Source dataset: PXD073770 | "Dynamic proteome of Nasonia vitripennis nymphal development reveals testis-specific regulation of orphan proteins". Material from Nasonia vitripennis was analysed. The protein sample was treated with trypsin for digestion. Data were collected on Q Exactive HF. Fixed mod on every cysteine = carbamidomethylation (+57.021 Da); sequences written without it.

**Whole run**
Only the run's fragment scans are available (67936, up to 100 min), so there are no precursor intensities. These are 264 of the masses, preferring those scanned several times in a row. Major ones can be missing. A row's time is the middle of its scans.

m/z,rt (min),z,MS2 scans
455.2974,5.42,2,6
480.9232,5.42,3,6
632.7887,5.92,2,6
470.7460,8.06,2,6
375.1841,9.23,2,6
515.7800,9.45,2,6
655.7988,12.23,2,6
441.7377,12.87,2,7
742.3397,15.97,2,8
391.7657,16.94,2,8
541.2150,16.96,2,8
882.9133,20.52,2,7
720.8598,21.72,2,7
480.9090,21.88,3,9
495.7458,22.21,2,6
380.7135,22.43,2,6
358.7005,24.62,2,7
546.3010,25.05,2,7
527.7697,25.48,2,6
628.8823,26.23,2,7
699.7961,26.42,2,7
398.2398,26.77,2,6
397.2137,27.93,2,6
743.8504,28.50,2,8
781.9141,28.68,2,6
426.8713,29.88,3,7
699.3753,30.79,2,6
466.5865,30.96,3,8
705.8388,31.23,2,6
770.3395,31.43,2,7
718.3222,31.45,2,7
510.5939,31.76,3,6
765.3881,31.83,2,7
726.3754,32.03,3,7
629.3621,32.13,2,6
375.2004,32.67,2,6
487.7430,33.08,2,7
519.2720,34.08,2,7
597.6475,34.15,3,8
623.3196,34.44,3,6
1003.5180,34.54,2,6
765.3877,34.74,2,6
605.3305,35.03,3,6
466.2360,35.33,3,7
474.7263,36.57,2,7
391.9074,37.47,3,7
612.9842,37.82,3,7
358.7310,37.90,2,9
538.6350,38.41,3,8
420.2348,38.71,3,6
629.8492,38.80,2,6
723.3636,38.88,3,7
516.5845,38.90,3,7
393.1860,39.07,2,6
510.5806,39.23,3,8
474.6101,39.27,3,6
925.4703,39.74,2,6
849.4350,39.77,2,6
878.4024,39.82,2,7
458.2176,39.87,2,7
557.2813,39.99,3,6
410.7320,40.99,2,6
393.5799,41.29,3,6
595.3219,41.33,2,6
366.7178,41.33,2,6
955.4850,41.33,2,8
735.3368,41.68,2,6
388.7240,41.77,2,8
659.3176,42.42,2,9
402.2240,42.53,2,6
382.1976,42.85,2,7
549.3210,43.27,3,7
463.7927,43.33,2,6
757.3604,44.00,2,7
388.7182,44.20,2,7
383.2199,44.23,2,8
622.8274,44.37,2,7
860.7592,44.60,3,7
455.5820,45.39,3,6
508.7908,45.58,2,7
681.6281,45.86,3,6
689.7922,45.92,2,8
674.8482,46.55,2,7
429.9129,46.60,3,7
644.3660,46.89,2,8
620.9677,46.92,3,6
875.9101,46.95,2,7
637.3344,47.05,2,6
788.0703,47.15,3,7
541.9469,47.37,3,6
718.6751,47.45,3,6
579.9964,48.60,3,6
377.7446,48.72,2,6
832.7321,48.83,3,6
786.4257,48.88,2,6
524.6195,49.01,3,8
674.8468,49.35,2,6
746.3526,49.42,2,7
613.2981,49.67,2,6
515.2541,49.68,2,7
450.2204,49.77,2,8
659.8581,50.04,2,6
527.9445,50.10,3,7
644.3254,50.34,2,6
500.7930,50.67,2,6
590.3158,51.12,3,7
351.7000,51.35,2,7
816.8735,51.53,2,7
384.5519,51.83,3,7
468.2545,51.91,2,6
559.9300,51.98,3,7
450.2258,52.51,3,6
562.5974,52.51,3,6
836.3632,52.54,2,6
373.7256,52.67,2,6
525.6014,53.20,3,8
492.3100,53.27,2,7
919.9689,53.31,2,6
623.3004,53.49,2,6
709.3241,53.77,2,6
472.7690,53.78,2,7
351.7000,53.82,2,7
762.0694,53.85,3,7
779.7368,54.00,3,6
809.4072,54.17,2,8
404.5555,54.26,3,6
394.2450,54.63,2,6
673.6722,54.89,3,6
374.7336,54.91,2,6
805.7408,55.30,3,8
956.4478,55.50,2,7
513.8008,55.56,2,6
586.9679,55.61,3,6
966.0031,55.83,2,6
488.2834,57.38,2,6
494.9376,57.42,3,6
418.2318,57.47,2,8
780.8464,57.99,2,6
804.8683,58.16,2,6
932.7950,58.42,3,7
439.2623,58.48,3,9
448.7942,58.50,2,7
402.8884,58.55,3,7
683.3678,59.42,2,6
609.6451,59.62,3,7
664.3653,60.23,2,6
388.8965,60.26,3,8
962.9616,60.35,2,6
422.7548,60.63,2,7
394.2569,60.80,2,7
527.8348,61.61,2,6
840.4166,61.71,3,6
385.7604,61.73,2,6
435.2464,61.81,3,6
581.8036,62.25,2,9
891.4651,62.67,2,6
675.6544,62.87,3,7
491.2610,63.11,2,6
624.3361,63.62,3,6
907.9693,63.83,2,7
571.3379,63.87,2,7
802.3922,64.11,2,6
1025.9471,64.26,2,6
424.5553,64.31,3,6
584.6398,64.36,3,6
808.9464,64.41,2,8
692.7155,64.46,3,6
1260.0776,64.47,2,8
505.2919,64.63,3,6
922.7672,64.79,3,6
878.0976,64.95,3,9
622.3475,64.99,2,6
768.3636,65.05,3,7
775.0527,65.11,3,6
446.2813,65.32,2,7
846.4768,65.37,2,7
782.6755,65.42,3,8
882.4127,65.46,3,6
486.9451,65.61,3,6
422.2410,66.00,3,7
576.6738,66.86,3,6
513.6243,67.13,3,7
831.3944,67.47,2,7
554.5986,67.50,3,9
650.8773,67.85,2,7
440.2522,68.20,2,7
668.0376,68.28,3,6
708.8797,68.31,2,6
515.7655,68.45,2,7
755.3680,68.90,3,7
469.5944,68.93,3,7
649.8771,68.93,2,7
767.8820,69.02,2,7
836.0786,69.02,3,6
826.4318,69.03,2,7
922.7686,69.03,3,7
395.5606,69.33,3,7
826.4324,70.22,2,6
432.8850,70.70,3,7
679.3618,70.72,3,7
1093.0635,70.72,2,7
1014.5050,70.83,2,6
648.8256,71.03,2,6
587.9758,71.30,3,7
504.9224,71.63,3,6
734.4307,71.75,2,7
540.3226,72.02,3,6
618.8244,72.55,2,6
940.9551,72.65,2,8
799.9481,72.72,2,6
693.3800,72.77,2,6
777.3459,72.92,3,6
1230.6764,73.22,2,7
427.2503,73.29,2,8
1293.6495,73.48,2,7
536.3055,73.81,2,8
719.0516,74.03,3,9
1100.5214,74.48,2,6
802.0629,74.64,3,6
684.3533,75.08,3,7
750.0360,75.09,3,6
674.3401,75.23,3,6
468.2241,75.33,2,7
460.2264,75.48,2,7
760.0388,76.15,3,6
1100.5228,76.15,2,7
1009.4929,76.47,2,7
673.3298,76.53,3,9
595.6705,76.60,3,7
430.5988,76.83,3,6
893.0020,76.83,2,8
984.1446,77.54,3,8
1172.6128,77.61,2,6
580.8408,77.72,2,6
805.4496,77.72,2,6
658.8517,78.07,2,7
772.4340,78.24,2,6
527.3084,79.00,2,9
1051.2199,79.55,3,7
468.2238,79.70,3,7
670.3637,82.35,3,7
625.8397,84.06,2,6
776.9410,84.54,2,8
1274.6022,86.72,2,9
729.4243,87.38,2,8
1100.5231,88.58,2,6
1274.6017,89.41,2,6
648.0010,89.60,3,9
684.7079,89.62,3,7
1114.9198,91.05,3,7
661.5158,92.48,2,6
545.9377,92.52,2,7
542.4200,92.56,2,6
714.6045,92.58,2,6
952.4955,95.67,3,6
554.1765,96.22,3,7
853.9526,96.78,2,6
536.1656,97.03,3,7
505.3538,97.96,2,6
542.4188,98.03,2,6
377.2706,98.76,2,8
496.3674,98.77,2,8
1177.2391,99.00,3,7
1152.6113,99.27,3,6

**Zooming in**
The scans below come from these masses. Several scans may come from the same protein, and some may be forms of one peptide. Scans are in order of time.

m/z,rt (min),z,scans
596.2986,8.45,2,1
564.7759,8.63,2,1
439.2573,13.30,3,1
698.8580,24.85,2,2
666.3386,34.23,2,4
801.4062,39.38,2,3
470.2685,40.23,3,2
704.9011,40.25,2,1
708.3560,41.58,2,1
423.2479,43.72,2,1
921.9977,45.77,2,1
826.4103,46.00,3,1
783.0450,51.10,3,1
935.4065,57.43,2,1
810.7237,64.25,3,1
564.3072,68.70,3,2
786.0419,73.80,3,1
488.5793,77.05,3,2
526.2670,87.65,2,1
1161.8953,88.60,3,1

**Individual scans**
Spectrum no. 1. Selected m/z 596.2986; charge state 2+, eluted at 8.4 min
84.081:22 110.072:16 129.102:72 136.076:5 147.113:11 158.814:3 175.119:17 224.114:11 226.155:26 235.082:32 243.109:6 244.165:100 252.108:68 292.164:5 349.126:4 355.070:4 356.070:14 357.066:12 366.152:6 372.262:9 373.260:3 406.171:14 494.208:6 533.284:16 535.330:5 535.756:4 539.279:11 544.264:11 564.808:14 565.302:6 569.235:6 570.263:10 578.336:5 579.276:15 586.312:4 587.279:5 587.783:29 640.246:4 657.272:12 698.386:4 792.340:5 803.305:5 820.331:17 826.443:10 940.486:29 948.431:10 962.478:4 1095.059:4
Peptide: NHNQYYKPK
Estimated confidence: almost certain, 99%
Also possible: -
Source protein: CCHC-type domain-containing protein (A0A7M7Q1B0)
Peak labels: y2 at 244.165, y1-H2O at 129.102, b2 at 252.108, b2-NH3 at 235.082, parent-NH3(2+) at 587.783, y7 at 940.486, y2-H2O at 226.155, K-NH3 immonium at 84.081, b6 at 820.331, H immonium at 110.072, internal NQY at 406.171, b5 at 657.272, a2 at 224.114, y1 at 147.113, y8(2+) at 539.279, b7 at 948.431, y6 at 826.443, y3 at 372.262, b4 at 494.208, internal NQ at 243.109, internal NQYY at 569.235, b3 at 366.152, internal YK at 292.164, b6-NH3 at 803.305, a6 at 792.340, Y immonium at 136.076, b3-NH3 at 349.126, y5 at 698.386, b5-NH3 at 640.246

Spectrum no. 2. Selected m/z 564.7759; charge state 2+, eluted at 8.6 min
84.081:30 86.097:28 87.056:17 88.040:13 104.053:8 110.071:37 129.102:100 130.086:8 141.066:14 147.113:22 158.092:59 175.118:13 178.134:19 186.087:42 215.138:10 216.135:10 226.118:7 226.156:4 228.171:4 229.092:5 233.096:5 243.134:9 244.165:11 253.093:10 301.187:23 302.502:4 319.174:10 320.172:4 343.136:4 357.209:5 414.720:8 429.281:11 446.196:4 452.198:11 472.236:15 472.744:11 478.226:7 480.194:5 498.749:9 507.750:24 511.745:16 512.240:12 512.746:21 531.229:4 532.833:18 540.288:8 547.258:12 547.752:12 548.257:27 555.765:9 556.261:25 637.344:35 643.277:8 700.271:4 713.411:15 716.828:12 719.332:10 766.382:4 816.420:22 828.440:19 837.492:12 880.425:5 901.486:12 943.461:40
Peptide: NADDFHKGPK
Estimated confidence: almost certain, 99%
Also possible: -
Source protein: CCHC-type domain-containing protein (A0A7M7Q1B0)
Peak labels: y1-H2O at 129.102, a2 at 158.092, b2 at 186.087, y8 at 943.461, H immonium at 110.071, K-NH3 immonium at 84.081, parent-NH3(2+) at 556.261, y9(2+) at 507.750, y3 at 301.187, y1 at 147.113, y7 at 828.440, a1 at 87.056, y8(2+) at 472.236, y6 at 713.411, D immonium at 88.040, y4 at 429.281, y2 at 244.165, y9-H2O(2+) at 498.749, parent-H2O(2+) at 555.765, y1-NH3 at 130.086, y7(2+) at 414.720, y6(2+) at 357.209, b6 at 700.271, y2-H2O at 226.156

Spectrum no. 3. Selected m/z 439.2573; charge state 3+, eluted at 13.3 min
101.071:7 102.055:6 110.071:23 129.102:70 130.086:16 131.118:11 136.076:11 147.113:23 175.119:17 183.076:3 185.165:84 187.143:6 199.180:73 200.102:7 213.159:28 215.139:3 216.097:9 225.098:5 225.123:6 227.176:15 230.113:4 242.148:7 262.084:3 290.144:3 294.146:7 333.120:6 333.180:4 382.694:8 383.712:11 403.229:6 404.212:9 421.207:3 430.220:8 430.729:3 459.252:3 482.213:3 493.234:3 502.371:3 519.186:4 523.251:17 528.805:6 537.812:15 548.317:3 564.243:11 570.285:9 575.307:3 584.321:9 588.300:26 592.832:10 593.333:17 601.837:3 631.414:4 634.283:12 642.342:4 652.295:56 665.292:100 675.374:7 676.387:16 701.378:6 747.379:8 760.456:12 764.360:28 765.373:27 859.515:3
Peptide: IQTNVEEVKKK
Estimated confidence: highly likely, 90%
Also possible: -
Source protein: t-SNARE coiled-coil homology domain-containing protein (A0A7M7M1X5)
Peak labels: y1-H2O at 129.102, y1 at 147.113, y10-NH3(2+) at 593.333, y1-NH3 at 130.086, y9(2+) at 537.812, y6 at 760.456, y10-H2O(2+) at 592.832, Q immonium at 101.071, b2 at 242.148, E immonium at 102.055, y9-H2O(2+) at 528.805, b2-NH3 at 225.123, y5 at 631.414, y10(2+) at 601.837, y4 at 502.371

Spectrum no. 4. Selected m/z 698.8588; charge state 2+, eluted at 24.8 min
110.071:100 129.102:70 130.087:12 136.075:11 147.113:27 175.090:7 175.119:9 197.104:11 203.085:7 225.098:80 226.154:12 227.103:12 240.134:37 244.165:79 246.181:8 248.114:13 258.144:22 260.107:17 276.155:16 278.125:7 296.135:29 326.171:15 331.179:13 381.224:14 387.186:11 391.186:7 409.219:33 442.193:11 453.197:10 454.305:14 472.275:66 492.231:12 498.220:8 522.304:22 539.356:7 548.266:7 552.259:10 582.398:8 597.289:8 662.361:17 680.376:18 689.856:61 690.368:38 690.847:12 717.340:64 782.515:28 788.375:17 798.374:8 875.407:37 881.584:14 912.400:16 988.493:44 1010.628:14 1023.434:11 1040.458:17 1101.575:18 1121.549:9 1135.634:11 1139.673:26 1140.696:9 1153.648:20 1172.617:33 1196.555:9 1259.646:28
Peptide: HSAILSAPQTDEK
Estimated confidence: almost certain, 99%
Also possible: -
Source protein: t-SNARE coiled-coil homology domain-containing protein (A0A7M7M1X5)
Peak labels: H immonium at 110.071, b2 at 225.098, y1-H2O at 129.102, y6 at 717.340, parent-H2O(2+) at 689.856, y9 at 988.493, y8 at 875.407, y11 at 1172.617, b4 at 409.219, b3 at 296.135, y12 at 1259.646, y1 at 147.113, b5 at 522.304, y2-H2O at 258.144, y10 at 1101.575, b7 at 680.376, y7 at 788.375, b7-H2O at 662.361, y2 at 276.155, a4 at 381.224, y1-NH3 at 130.087, y4 at 492.231, internal PQTD at 442.193, a2 at 197.104, b11 at 1121.549, y3 at 391.186, b3-H2O at 278.125
Probably mixed in: EKEEVSLKPIPK/2 at m/z 698.91, with y2 at 244.165, b3 at 387.186, y4 at 454.305, y5 at 582.398, y7 at 782.515, y8 at 881.584, y9 at 1010.628, y10 at 1139.673, b10 at 1153.648

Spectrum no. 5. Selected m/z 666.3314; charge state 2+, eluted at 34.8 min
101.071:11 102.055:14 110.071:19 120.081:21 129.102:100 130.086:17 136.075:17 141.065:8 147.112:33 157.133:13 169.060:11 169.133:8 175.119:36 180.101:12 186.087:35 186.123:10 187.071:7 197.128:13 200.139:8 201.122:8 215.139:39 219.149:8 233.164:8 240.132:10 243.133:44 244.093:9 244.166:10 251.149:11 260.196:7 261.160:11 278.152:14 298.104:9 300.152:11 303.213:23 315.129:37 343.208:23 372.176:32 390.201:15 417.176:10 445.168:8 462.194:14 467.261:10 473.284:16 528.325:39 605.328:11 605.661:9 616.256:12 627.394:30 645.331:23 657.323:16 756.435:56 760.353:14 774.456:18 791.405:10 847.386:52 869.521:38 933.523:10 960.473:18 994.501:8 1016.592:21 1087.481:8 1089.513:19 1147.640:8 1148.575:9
Peptide: LEEISDGDAQVR
Estimated confidence: highly likely, 90%
Also possible: -
Source protein: DHHA2 domain-containing protein (A0A7M7Q632)
Peak labels: y8 at 847.386, b2 at 243.133, a2 at 215.139, y1 at 175.119, b3 at 372.176, y6 at 645.331, y10 at 1089.513, y9 at 960.473, parent-H2O(2+) at 657.323, y4 at 473.284, y7 at 760.353, E immonium at 102.055, Q immonium at 101.071, internal GDA at 244.093
Probably mixed in: ANEFIEVGKPAR/2 at m/z 665.86, with b2 at 186.087, b3 at 315.129, y3 at 343.208, y5 at 528.325, y6 at 627.394, y7 at 756.435, y8 at 869.521, y9 at 1016.592

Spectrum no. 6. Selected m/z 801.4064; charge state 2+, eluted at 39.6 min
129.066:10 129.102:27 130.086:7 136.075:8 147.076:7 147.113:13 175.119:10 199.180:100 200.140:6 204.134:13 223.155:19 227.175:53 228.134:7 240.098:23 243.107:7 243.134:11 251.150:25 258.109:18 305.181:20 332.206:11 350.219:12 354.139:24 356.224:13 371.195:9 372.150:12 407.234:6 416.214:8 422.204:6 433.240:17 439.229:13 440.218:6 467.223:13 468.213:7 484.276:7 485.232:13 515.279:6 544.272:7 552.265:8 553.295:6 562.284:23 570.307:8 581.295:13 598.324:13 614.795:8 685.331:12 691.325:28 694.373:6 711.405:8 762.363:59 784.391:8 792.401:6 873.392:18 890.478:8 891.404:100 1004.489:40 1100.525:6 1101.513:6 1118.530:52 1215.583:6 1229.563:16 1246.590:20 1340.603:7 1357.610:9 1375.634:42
Peptide: LIEQNIEAEEQTGK
Estimated confidence: almost certain, 99%
Also possible: -
Source protein: t-SNARE coiled-coil homology domain-containing protein (A0A7M7M1X5)
Peak labels: a2 at 199.180, y8 at 891.404, y7 at 762.363, b2 at 227.175, y10 at 1118.530, y12 at 1375.634, y9 at 1004.489, y6 at 691.325, y1-H2O at 129.102, internal EQN-H2O at 354.139, internal EQ-H2O at 240.098, y5 at 562.284, y3 at 305.181, y11 at 1246.590, internal EQ at 258.109, y8-H2O at 873.392, y4 at 433.240, y11-NH3 at 1229.563, y2 at 204.134, y1 at 147.113, b5-NH3 at 581.295, b5 at 598.324, internal IEQN at 485.232, internal EQN at 372.150, internal IE at 243.134, y12-H2O at 1357.610, internal IEQ at 371.195, b6 at 711.405, y4-NH3 at 416.214, y11-H2O(2+) at 614.795, y5-H2O at 544.272, b4 at 484.276, internal NI at 228.134, internal QN at 243.107, y1-NH3 at 130.086, y10-NH3 at 1101.513, b6-NH3 at 694.373, parent-H2O(2+) at 792.401, internal NI-CO at 200.140, y10-H2O at 1100.525

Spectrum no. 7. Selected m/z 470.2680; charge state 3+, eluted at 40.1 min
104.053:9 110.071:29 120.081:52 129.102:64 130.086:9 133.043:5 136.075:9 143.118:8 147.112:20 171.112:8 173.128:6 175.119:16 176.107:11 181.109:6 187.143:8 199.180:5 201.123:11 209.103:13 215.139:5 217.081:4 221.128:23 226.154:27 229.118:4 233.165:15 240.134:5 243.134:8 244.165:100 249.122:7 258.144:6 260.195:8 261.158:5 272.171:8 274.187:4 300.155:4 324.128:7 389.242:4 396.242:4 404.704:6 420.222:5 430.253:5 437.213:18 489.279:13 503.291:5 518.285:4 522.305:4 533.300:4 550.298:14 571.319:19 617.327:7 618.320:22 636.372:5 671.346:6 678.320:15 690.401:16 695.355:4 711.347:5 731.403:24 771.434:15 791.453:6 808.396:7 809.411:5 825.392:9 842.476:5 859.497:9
Peptide: HADIIKLENSIR
Estimated confidence: almost certain, 99%
Also possible: -
Source protein: t-SNARE coiled-coil homology domain-containing protein (A0A7M7M1X5)
Peak labels: H immonium at 110.071, y6 at 731.403, y5 at 618.320, b4 at 437.213, y1 at 175.119, b5 at 550.298, b2 at 209.103, y4 at 489.279, y7 at 859.497, b3 at 324.128, a2 at 181.109, y7-NH3 at 842.476, y11(2+) at 636.372, y7(2+) at 430.253, internal ADI at 300.155, a5 at 522.305, b7(2+) at 396.242

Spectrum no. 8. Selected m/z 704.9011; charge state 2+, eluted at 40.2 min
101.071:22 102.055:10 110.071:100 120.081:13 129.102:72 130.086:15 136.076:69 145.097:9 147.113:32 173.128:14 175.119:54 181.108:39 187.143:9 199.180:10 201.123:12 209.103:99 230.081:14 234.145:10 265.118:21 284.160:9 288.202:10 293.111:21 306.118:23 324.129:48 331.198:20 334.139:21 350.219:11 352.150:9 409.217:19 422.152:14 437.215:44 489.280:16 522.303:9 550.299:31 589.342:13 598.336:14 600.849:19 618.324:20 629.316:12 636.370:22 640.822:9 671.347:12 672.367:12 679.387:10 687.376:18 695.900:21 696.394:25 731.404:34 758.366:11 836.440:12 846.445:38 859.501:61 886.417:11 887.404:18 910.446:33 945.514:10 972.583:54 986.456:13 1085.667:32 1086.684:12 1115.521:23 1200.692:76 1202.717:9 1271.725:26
Same neutral mass as scan 7, in a different charge state and at about the same time. Shared peaks include scan 7's b4, b5, y1, y4, y5, y6, y7 and y11(2+).
Peptide: HADIIKLENSIR
Estimated confidence: almost certain, 99%
Also possible: -
Source protein: t-SNARE coiled-coil homology domain-containing protein (A0A7M7M1X5)
Peak labels: H immonium at 110.071, b2 at 209.103, y10 at 1200.692, y7 at 859.501, y8 at 972.583, y1 at 175.119, b3 at 324.129, b4 at 437.215, a2 at 181.108, y6 at 731.404, y9 at 1085.667, b5 at 550.299, y11 at 1271.725, b3-H2O at 306.118, y11(2+) at 636.370, parent-H2O(2+) at 695.900, y5 at 618.324, a4 at 409.217, y10(2+) at 600.849, y4 at 489.280, internal SI-CO at 173.128, internal SI at 201.123, E immonium at 102.055, y2 at 288.202, a5 at 522.303

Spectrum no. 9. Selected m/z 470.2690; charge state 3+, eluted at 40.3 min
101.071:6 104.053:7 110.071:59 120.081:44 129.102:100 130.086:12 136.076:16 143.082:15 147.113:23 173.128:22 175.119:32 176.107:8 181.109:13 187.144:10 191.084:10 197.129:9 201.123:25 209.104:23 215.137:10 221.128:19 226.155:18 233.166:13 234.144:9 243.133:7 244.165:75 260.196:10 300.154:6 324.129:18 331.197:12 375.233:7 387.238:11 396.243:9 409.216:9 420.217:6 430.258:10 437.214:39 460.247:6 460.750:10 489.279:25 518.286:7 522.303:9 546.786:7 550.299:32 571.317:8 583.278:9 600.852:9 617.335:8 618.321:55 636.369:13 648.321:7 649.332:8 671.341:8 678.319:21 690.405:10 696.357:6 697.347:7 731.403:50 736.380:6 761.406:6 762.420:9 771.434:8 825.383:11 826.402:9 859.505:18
Same neutral mass as scan 8, at another charge and at about the same time. The peaks in common include that scan's b5, y1, y4, y5, y6, y7, y10(2+) and y11(2+).
Peptide: HADIIKLENSIR
Estimated confidence: almost certain, 99%
Also possible: -
Source protein: t-SNARE coiled-coil homology domain-containing protein (A0A7M7M1X5)
Peak labels: H immonium at 110.071, y5 at 618.321, y6 at 731.403, b4 at 437.214, b5 at 550.299, y1 at 175.119, y4 at 489.279, b2 at 209.104, b3 at 324.129, y7 at 859.505, a2 at 181.109, y11(2+) at 636.369, b7-H2O(2+) at 387.238, y7(2+) at 430.258, y10(2+) at 600.852, a5 at 522.303, b7(2+) at 396.243, y3 at 375.233, internal ADI at 300.154

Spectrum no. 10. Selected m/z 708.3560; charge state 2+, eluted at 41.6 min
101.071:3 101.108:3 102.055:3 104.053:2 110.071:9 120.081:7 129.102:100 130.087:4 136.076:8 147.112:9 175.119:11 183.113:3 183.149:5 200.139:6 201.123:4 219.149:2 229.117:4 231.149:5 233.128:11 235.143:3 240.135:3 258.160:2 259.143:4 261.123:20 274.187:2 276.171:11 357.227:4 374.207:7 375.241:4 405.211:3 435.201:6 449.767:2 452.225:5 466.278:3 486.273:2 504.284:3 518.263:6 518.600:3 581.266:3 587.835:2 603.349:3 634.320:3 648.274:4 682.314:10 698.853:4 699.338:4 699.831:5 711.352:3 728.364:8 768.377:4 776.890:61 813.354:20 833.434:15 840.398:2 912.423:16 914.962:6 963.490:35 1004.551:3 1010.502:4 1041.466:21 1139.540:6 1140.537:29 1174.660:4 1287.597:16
Peptide: KFVEVMTEYNR
Estimated confidence: almost certain, 99%
Also possible: -
Source protein: t-SNARE coiled-coil homology domain-containing protein (A0A7M7M1X5)
Peak labels: y9 at 1140.537, y8 at 1041.466, y6 at 813.354, y10 at 1287.597, y7 at 912.423, y1 at 175.119, b2 at 276.171, y5 at 682.314, Y immonium at 136.076, F immonium at 120.081, y3-NH3 at 435.201, y3 at 452.225, b3 at 375.241, b3-H2O at 357.227, b2-NH3 at 259.143, a1 at 101.108, b4 at 504.284, b5 at 603.349, y4 at 581.266, E immonium at 102.055, b4-H2O at 486.273, b2-H2O at 258.160, M immonium at 104.053

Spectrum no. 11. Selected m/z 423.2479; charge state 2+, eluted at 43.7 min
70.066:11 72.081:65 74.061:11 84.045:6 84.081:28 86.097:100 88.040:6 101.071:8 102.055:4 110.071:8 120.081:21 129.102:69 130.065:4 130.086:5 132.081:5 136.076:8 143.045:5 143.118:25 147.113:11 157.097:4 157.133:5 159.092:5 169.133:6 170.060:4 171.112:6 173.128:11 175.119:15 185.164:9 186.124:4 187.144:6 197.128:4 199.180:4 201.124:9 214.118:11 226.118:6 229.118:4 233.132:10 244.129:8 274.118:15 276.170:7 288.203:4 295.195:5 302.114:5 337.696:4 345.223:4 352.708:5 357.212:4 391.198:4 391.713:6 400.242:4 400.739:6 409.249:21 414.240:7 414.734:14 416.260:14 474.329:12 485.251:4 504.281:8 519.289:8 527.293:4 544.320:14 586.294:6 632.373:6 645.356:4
Peptide: no reliable match

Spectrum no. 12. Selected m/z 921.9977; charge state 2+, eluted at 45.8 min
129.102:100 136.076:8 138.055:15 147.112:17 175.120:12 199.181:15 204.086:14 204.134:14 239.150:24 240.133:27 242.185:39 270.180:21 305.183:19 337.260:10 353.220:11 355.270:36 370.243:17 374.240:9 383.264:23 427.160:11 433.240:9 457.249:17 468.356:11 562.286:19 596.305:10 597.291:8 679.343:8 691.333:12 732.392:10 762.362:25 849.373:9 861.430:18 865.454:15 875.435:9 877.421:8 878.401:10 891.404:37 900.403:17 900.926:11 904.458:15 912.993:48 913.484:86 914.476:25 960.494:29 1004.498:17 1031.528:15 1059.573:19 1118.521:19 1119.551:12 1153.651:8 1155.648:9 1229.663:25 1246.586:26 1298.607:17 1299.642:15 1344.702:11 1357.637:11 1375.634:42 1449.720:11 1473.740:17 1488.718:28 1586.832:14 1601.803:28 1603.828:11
Relative to scan 6, the neutral mass is about 241.18 Da heavier. The peaks in common include that scan's y5, y6, y7, y8, y9, y10, y11 and y12. Shifted by that mass: scan 6's b2 to 468.356 (b4 here).
Peptide: LKLIEQNIEAEEQTGK
Estimated confidence: almost certain, 99%
Also possible: -
Source protein: t-SNARE coiled-coil homology domain-containing protein (A0A7M7M1X5)
Peak labels: y1-H2O at 129.102, parent-NH3(2+) at 913.484, parent-H2O(2+) at 912.993, y12 at 1375.634, b2 at 242.185, y8 at 891.404, b3 at 355.270, y13 at 1488.718, y14 at 1601.803, y11 at 1246.586, y7 at 762.362, y3 at 305.183, y5 at 562.286, y10 at 1118.521, y1 at 147.112, y9 at 1004.498, y15(2+) at 865.454, y2 at 204.134, y6 at 691.333, b4 at 468.356, y12-H2O at 1357.637, b3-H2O at 337.260, y4 at 433.240

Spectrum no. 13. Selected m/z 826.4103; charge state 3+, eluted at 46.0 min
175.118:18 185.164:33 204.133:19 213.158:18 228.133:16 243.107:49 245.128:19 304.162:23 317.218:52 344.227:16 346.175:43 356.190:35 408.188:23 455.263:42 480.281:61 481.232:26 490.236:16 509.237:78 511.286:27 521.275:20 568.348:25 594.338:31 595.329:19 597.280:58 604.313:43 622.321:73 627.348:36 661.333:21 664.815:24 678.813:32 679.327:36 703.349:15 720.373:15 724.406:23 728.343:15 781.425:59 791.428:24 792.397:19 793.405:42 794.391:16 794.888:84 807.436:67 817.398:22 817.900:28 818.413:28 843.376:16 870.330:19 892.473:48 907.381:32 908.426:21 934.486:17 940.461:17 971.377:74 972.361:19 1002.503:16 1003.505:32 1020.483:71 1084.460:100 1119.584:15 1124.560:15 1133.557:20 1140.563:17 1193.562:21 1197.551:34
Peptide: IEYHVEHAVDYVQTATQDTKK as its M+2 isotope
Estimated confidence: highly likely, 90%
Also possible: -
Source protein: t-SNARE coiled-coil homology domain-containing protein (A0A7M7M1X5)
Peak labels: b10(2+) at 597.280, y8 at 892.473, y9-NH3 at 1003.505, b11(2+) at 678.813, b8-H2O(2+) at 481.232, y7 at 791.428, b7 at 908.426, b10 at 1193.562, b8(2+) at 490.236, y9-H2O at 1002.503, y6-NH3 at 703.349, y10 at 1119.584, b12(2+) at 728.343

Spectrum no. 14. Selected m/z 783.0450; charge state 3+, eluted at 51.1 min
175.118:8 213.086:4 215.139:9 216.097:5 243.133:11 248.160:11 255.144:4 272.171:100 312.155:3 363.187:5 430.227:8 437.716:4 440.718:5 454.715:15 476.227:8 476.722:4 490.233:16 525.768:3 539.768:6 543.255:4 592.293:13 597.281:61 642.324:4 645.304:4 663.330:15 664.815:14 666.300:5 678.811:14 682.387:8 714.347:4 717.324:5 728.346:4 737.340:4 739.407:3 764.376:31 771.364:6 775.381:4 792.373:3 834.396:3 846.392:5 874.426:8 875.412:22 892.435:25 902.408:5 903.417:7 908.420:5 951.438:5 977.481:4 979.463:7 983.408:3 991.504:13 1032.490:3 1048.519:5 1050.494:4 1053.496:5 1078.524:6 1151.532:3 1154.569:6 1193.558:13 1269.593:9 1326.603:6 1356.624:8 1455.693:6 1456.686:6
Peptide: IEYHVEHAVDYVQTATQDTK
Estimated confidence: almost certain, 99%
Also possible: -
Source protein: t-SNARE coiled-coil homology domain-containing protein (A0A7M7M1X5)
Peak labels: b10(2+) at 597.281, y7 at 764.376, y8 at 892.435, y8-NH3 at 875.412, b8(2+) at 490.233, y6 at 663.330, b7(2+) at 454.715, b11(2+) at 678.811, y5 at 592.293, b10 at 1193.558, y9 at 991.504, b2 at 243.133, y2 at 248.160, y11 at 1269.593, a2 at 215.139, b11 at 1356.624, y8-H2O at 874.426, b8 at 979.463, b12 isotope at 1456.686, b12 at 1455.693, y10 at 1154.569, b9 at 1078.524, b9(2+) at 539.768, b6 at 771.364, b7 at 908.420, y3 at 363.187, b5 at 642.324, b18(2+) at 1050.494, b12(2+) at 728.346, b4 at 543.255, y8-H2O(2+) at 437.716, b13(2+) at 792.373

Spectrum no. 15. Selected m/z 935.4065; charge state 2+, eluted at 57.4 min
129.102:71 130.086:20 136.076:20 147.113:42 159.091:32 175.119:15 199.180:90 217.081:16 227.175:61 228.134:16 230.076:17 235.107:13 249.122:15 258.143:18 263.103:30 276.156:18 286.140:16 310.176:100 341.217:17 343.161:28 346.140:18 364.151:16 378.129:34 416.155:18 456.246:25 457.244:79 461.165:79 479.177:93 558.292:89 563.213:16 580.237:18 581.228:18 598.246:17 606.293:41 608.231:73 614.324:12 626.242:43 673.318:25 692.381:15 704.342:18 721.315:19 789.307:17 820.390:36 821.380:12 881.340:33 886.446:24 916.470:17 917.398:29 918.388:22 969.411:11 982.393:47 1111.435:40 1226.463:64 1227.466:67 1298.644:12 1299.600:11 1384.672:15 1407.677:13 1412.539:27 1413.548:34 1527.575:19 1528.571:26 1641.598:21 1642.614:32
Peptide: unassigned

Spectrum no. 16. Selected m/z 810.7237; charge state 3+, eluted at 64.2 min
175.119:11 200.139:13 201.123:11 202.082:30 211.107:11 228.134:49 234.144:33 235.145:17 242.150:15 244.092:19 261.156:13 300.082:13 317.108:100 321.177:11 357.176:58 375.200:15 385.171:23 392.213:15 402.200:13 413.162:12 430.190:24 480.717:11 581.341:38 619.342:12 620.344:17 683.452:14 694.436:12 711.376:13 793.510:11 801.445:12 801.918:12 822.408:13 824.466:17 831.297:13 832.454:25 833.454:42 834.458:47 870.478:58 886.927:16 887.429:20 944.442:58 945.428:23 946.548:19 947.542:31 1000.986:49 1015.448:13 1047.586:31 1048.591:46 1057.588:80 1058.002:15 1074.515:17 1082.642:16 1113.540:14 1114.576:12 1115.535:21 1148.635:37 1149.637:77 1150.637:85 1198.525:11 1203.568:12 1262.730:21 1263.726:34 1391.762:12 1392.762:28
Peptide: SNDLLDEEDDNIPKEENLISK
Estimated confidence: highly likely, 90%
Also possible: -
Source protein: CCHC-type domain-containing protein (A0A7M7Q1B0)
Peak labels: b3 at 317.108, y9 at 1057.588, internal ENL at 357.176, y16(2+) at 944.442, y17(2+) at 1000.986, y2 at 234.144, b2 at 202.082, b4 at 430.190, y15(2+) isotope at 887.429, y15(2+) at 886.927, a4 at 402.200, b3-NH3 at 300.082, y14(2+) at 822.408, b4-NH3 at 413.162

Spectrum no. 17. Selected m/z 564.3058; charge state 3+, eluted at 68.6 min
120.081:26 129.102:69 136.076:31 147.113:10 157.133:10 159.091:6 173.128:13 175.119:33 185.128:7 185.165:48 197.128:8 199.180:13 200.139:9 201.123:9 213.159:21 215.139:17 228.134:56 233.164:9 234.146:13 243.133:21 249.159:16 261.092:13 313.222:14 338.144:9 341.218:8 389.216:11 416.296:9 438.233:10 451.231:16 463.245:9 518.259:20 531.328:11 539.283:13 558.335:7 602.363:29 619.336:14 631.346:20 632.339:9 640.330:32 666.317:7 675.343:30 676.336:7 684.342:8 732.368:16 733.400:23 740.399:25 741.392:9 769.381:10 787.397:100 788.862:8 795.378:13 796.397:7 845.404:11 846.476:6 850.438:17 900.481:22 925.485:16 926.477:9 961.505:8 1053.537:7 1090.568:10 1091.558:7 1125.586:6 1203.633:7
Peptide: VKMELEDLMADIKR
Estimated confidence: highly likely, 90%
Also possible: -
Source protein: t-SNARE coiled-coil homology domain-containing protein (A0A7M7M1X5)
Peak labels: y13-H2O(2+) at 787.397, y1 at 175.119, y5 at 602.363, y6 at 733.400, y12(2+) at 732.368, b7 at 845.404, y4 at 531.328, y9 at 1090.568, y3-NH3(2+) at 200.139, y3 at 416.296, y8 at 961.505, y10 at 1203.633, y7 at 846.476

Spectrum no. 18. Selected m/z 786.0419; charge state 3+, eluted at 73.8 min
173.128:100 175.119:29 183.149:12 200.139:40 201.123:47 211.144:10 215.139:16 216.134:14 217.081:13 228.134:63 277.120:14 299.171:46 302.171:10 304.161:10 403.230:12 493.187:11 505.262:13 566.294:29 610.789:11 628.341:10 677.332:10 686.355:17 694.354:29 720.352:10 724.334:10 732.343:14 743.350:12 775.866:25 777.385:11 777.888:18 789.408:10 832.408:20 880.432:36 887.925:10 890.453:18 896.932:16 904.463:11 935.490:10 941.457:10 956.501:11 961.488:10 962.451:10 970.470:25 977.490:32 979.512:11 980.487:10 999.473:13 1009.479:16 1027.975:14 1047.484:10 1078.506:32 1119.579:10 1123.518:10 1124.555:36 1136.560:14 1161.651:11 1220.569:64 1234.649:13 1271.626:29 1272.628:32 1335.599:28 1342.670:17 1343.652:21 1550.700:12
Peptide: SLTDFEISKDPNEWQYVER
Estimated confidence: almost certain, 99%
Also possible: -
Source protein: Large ribosomal subunit protein mL49 (100122768, A0A7M7LJR1)
Peak labels: a2 at 173.128, y9 at 1220.569, b2 at 201.123, y6 at 880.432, y17(2+) at 1078.506, y5 at 694.354, y1 at 175.119, y4 at 566.294, y10 at 1335.599, y12(2+) at 775.866, y15(2+) at 970.470, y13(2+) at 832.408, y14(2+) at 896.932, internal LT at 215.139, y7 at 1009.479, y16(2+) at 1027.975, internal FE at 277.120, y11(2+) at 732.343, internal SK at 216.134, internal TD at 217.081, y3 at 403.230, y9(2+) at 610.789, y14-H2O(2+) at 887.925, y2 at 304.161, y8 at 1123.518, b3 at 302.171, y5-NH3 at 677.332

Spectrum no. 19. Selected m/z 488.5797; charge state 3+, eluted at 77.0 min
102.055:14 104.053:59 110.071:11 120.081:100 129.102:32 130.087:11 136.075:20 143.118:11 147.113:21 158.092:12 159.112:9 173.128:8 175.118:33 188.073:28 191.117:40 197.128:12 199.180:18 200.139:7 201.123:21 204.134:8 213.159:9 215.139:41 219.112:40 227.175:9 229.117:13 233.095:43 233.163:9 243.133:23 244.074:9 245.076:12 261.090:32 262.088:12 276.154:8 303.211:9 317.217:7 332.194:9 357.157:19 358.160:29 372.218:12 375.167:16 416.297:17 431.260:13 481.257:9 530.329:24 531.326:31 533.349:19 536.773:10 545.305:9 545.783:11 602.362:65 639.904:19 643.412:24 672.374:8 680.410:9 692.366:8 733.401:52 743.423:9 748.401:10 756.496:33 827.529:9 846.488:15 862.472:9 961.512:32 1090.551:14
Against scan 17, this peptide measures about 227.18 Da lighter. Recurring here: scan 17's y1, y3, y4, y5, y6, y7, y8 and y9.
Peptide: MELEDLMADIKR
Estimated confidence: almost certain, 99%
Also possible: -
Source protein: t-SNARE coiled-coil homology domain-containing protein (A0A7M7M1X5)
Peak labels: y5 at 602.362, M immonium at 104.053, y6 at 733.401, a2 at 233.095, y1 at 175.118, y8 at 961.512, b2 at 261.090, y4 at 531.326, internal LED at 358.160, y3 at 416.297, y7 at 846.488, y9 at 1090.551, E immonium at 102.055, y1-NH3 at 158.092, y9(2+) at 545.783, y9-H2O(2+) at 536.773, y8(2+) at 481.257, y2 at 303.211, y3-NH3(2+) at 200.139
Probably mixed in: FALLVNLGK/2 at m/z 487.81, with y1 at 147.113, y2 at 204.134, b2 at 219.112, y3 at 317.217, b3 at 332.194, y4 at 431.260, y5 at 530.329, y6 at 643.412, y7 at 756.496, y8 at 827.529

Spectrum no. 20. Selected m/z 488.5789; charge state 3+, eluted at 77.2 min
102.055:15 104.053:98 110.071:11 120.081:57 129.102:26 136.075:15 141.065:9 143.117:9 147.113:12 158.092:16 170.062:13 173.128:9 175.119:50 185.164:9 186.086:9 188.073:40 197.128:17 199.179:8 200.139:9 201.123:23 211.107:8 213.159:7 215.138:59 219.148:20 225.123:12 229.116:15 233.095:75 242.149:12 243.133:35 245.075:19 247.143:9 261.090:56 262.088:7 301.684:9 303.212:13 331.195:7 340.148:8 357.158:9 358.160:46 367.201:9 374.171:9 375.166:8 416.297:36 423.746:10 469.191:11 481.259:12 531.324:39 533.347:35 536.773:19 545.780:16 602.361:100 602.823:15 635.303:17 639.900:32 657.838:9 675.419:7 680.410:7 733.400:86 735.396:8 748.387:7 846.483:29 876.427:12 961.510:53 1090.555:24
Same precursor as scan 19 and at about the same time. Shared peaks include that scan's y4, y5, y6, y7, y8, y8(2+), y9 and y9(2+).
Peptide: MELEDLMADIKR
Estimated confidence: almost certain, 99%
Also possible: -
Source protein: t-SNARE coiled-coil homology domain-containing protein (A0A7M7M1X5)
Peak labels: y5 at 602.361, M immonium at 104.053, y6 at 733.400, a2 at 233.095, internal EL-CO at 215.138, b2 at 261.090, y8 at 961.510, y1 at 175.119, internal LED at 358.160, y4 at 531.324, y3 at 416.297, internal EL at 243.133, y7 at 846.483, y9 at 1090.555, internal DL-CO at 201.123, y9-H2O(2+) at 536.773, internal ED at 245.075, y1-NH3 at 158.092, y9(2+) at 545.780, E immonium at 102.055, internal DL at 229.116, y2 at 303.212, y8(2+) at 481.259, internal EL-H2O at 225.123, y7(2+) at 423.746, y5(2+) at 301.684, b3 at 374.171, y11-H2O(2+) at 657.838, y6(2+) at 367.201, y3-NH3(2+) at 200.139, internal LED-H2O at 340.148

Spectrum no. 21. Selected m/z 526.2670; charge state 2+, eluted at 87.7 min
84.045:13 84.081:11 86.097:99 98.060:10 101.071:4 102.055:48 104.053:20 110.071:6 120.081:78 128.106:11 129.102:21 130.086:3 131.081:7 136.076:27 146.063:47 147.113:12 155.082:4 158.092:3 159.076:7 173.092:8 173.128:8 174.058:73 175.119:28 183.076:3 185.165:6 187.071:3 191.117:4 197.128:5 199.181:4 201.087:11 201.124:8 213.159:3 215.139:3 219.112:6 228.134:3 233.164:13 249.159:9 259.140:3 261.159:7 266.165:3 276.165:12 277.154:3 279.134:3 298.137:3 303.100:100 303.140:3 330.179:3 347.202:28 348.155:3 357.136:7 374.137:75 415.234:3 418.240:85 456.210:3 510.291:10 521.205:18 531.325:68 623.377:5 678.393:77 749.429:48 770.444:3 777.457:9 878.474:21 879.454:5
Peptide: [Acetyl]-MEAFLAATR
Estimated confidence: almost certain, 99%
Also possible: -
Source protein: DHHA2 domain-containing protein (A0A7M7Q632)
Peak labels: b2 at 303.100, L/I immonium at 86.097, y4 at 418.240, F immonium at 120.081, y6 at 678.393, b3 at 374.137, b1 at 174.058, y5 at 531.325, E immonium at 102.055, y7 at 749.429, a1 at 146.063, y1 at 175.119, y3 at 347.202, y8 at 878.474, M immonium at 104.053, b4 at 521.205, E-H2O immonium at 84.045, internal FL-CO at 233.164, y2 at 276.165, internal EA at 201.087, internal AT at 173.092, internal FL at 261.159, internal AF at 219.112, internal AT-H2O at 155.082, internal AF-CO at 191.117, y5(2+) at 266.165, y2-NH3 at 259.140, internal EA-H2O at 183.076, internal EAF at 348.155, y3-NH3 at 330.179, y1-NH3 at 158.092

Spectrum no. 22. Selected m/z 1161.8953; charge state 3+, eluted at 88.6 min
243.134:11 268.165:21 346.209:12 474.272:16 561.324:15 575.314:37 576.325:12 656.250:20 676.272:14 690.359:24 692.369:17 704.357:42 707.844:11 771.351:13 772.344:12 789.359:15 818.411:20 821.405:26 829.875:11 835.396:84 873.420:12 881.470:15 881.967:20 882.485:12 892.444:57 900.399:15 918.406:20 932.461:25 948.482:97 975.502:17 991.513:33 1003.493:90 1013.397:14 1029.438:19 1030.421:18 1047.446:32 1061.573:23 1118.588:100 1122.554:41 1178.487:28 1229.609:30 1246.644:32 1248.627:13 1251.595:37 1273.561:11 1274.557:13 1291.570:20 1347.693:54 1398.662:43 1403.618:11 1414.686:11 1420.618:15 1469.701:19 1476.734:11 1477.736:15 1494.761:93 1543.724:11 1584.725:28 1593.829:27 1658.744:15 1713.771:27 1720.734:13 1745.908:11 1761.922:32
Peptide: TTTNEELEEMLEQGNPAVFTQGIIMETQQAK as its M+3 isotope
Estimated confidence: highly likely, 85%
Also possible: TTTNEELEEMLEQGN[Deamidated]PAVFTQGIIMETQQAK as its M+2 isotope - less likely, 10%
Deamidation and a 13C precursor both add about 1 Da.
Source protein: t-SNARE coiled-coil homology domain-containing protein (A0A7M7M1X5)
Peak labels (top candidate): y10 at 1118.588, y8 at 948.482, y13 at 1494.761, y7 at 835.396, y12 at 1347.693, y6 at 704.357, y5 at 575.314, b9 at 1047.446, y11 at 1246.644, y16 at 1761.922, y11-NH3 at 1229.609, b10 at 1178.487, y14 at 1593.829, y9 at 1061.573, internal PAV at 268.165, y16(2+) isotope at 881.967, b8 at 918.406, b11 at 1291.570, b9-H2O at 1029.438, b9-NH3 at 1030.421, b8-H2O at 900.399, y16(2+) at 881.470, b12 at 1420.618, y13-NH3 at 1477.736, b7 at 789.359, b6 at 676.272, b11-H2O isotope at 1274.557, b7-H2O at 771.351, y3 at 346.209, internal EL at 243.134, b11-H2O at 1273.561

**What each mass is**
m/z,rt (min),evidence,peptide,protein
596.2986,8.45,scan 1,NHNQYYKPK,CCHC-type domain-containing protein (A0A7M7Q1B0)
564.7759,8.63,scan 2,NADDFHKGPK,CCHC-type domain-containing protein (A0A7M7Q1B0)
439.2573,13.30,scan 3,IQTNVEEVKKK,t-SNARE coiled-coil homology domain-containing protein (A0A7M7M1X5)
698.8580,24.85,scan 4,HSAILSAPQTDEK,t-SNARE coiled-coil homology domain-containing protein (A0A7M7M1X5)
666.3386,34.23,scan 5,LEEISDGDAQVR,DHHA2 domain-containing protein (A0A7M7Q632)
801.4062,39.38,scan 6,LIEQNIEAEEQTGK,t-SNARE coiled-coil homology domain-containing protein (A0A7M7M1X5)
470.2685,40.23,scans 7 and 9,HADIIKLENSIR,t-SNARE coiled-coil homology domain-containing protein (A0A7M7M1X5)
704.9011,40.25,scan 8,HADIIKLENSIR,t-SNARE coiled-coil homology domain-containing protein (A0A7M7M1X5)
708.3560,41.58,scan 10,KFVEVMTEYNR,t-SNARE coiled-coil homology domain-containing protein (A0A7M7M1X5)
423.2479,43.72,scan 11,unassigned,-
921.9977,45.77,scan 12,LKLIEQNIEAEEQTGK,t-SNARE coiled-coil homology domain-containing protein (A0A7M7M1X5)
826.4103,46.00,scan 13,IEYHVEHAVDYVQTATQDTKK as its M+2 isotope,t-SNARE coiled-coil homology domain-containing protein (A0A7M7M1X5)
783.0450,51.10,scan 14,IEYHVEHAVDYVQTATQDTK,t-SNARE coiled-coil homology domain-containing protein (A0A7M7M1X5)
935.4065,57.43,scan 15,unassigned,-
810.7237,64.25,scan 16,SNDLLDEEDDNIPKEENLISK,CCHC-type domain-containing protein (A0A7M7Q1B0)
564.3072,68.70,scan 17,VKMELEDLMADIKR,t-SNARE coiled-coil homology domain-containing protein (A0A7M7M1X5)
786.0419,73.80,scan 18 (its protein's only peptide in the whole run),SLTDFEISKDPNEWQYVER,Large ribosomal subunit protein mL49 (A0A7M7LJR1) (rests on one peptide)
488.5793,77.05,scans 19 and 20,MELEDLMADIKR,t-SNARE coiled-coil homology domain-containing protein (A0A7M7M1X5)
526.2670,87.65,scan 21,[Acetyl]-MEAFLAATR,DHHA2 domain-containing protein (A0A7M7Q632)
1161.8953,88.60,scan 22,TTTNEELEEMLEQGNPAVFTQGIIMETQQAK as its M+3 isotope,t-SNARE coiled-coil homology domain-containing protein (A0A7M7M1X5)

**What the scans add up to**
- Scans 1, 2 and 16: 3 peptides of CCHC-type domain-containing protein (A0A7M7Q1B0). These scans cover residues 166-186, 197-206 and 320-328 of its 350 residues.
- Scans 3, 4, 6, 7, 8, 9, 10, 12, 13, 14, 17, 19, 20 and 22: 11 peptides of t-SNARE coiled-coil homology domain-containing protein (A0A7M7M1X5). These scans cover residues 51-88, 97-112, 130-140, 163-193, 203-214 and 237-257 of its 297 residues.
- Scans 5 and 21: 2 peptides of DHHA2 domain-containing protein (A0A7M7Q632). These scans cover residues 1-9 and 208-219 of its 369 residues.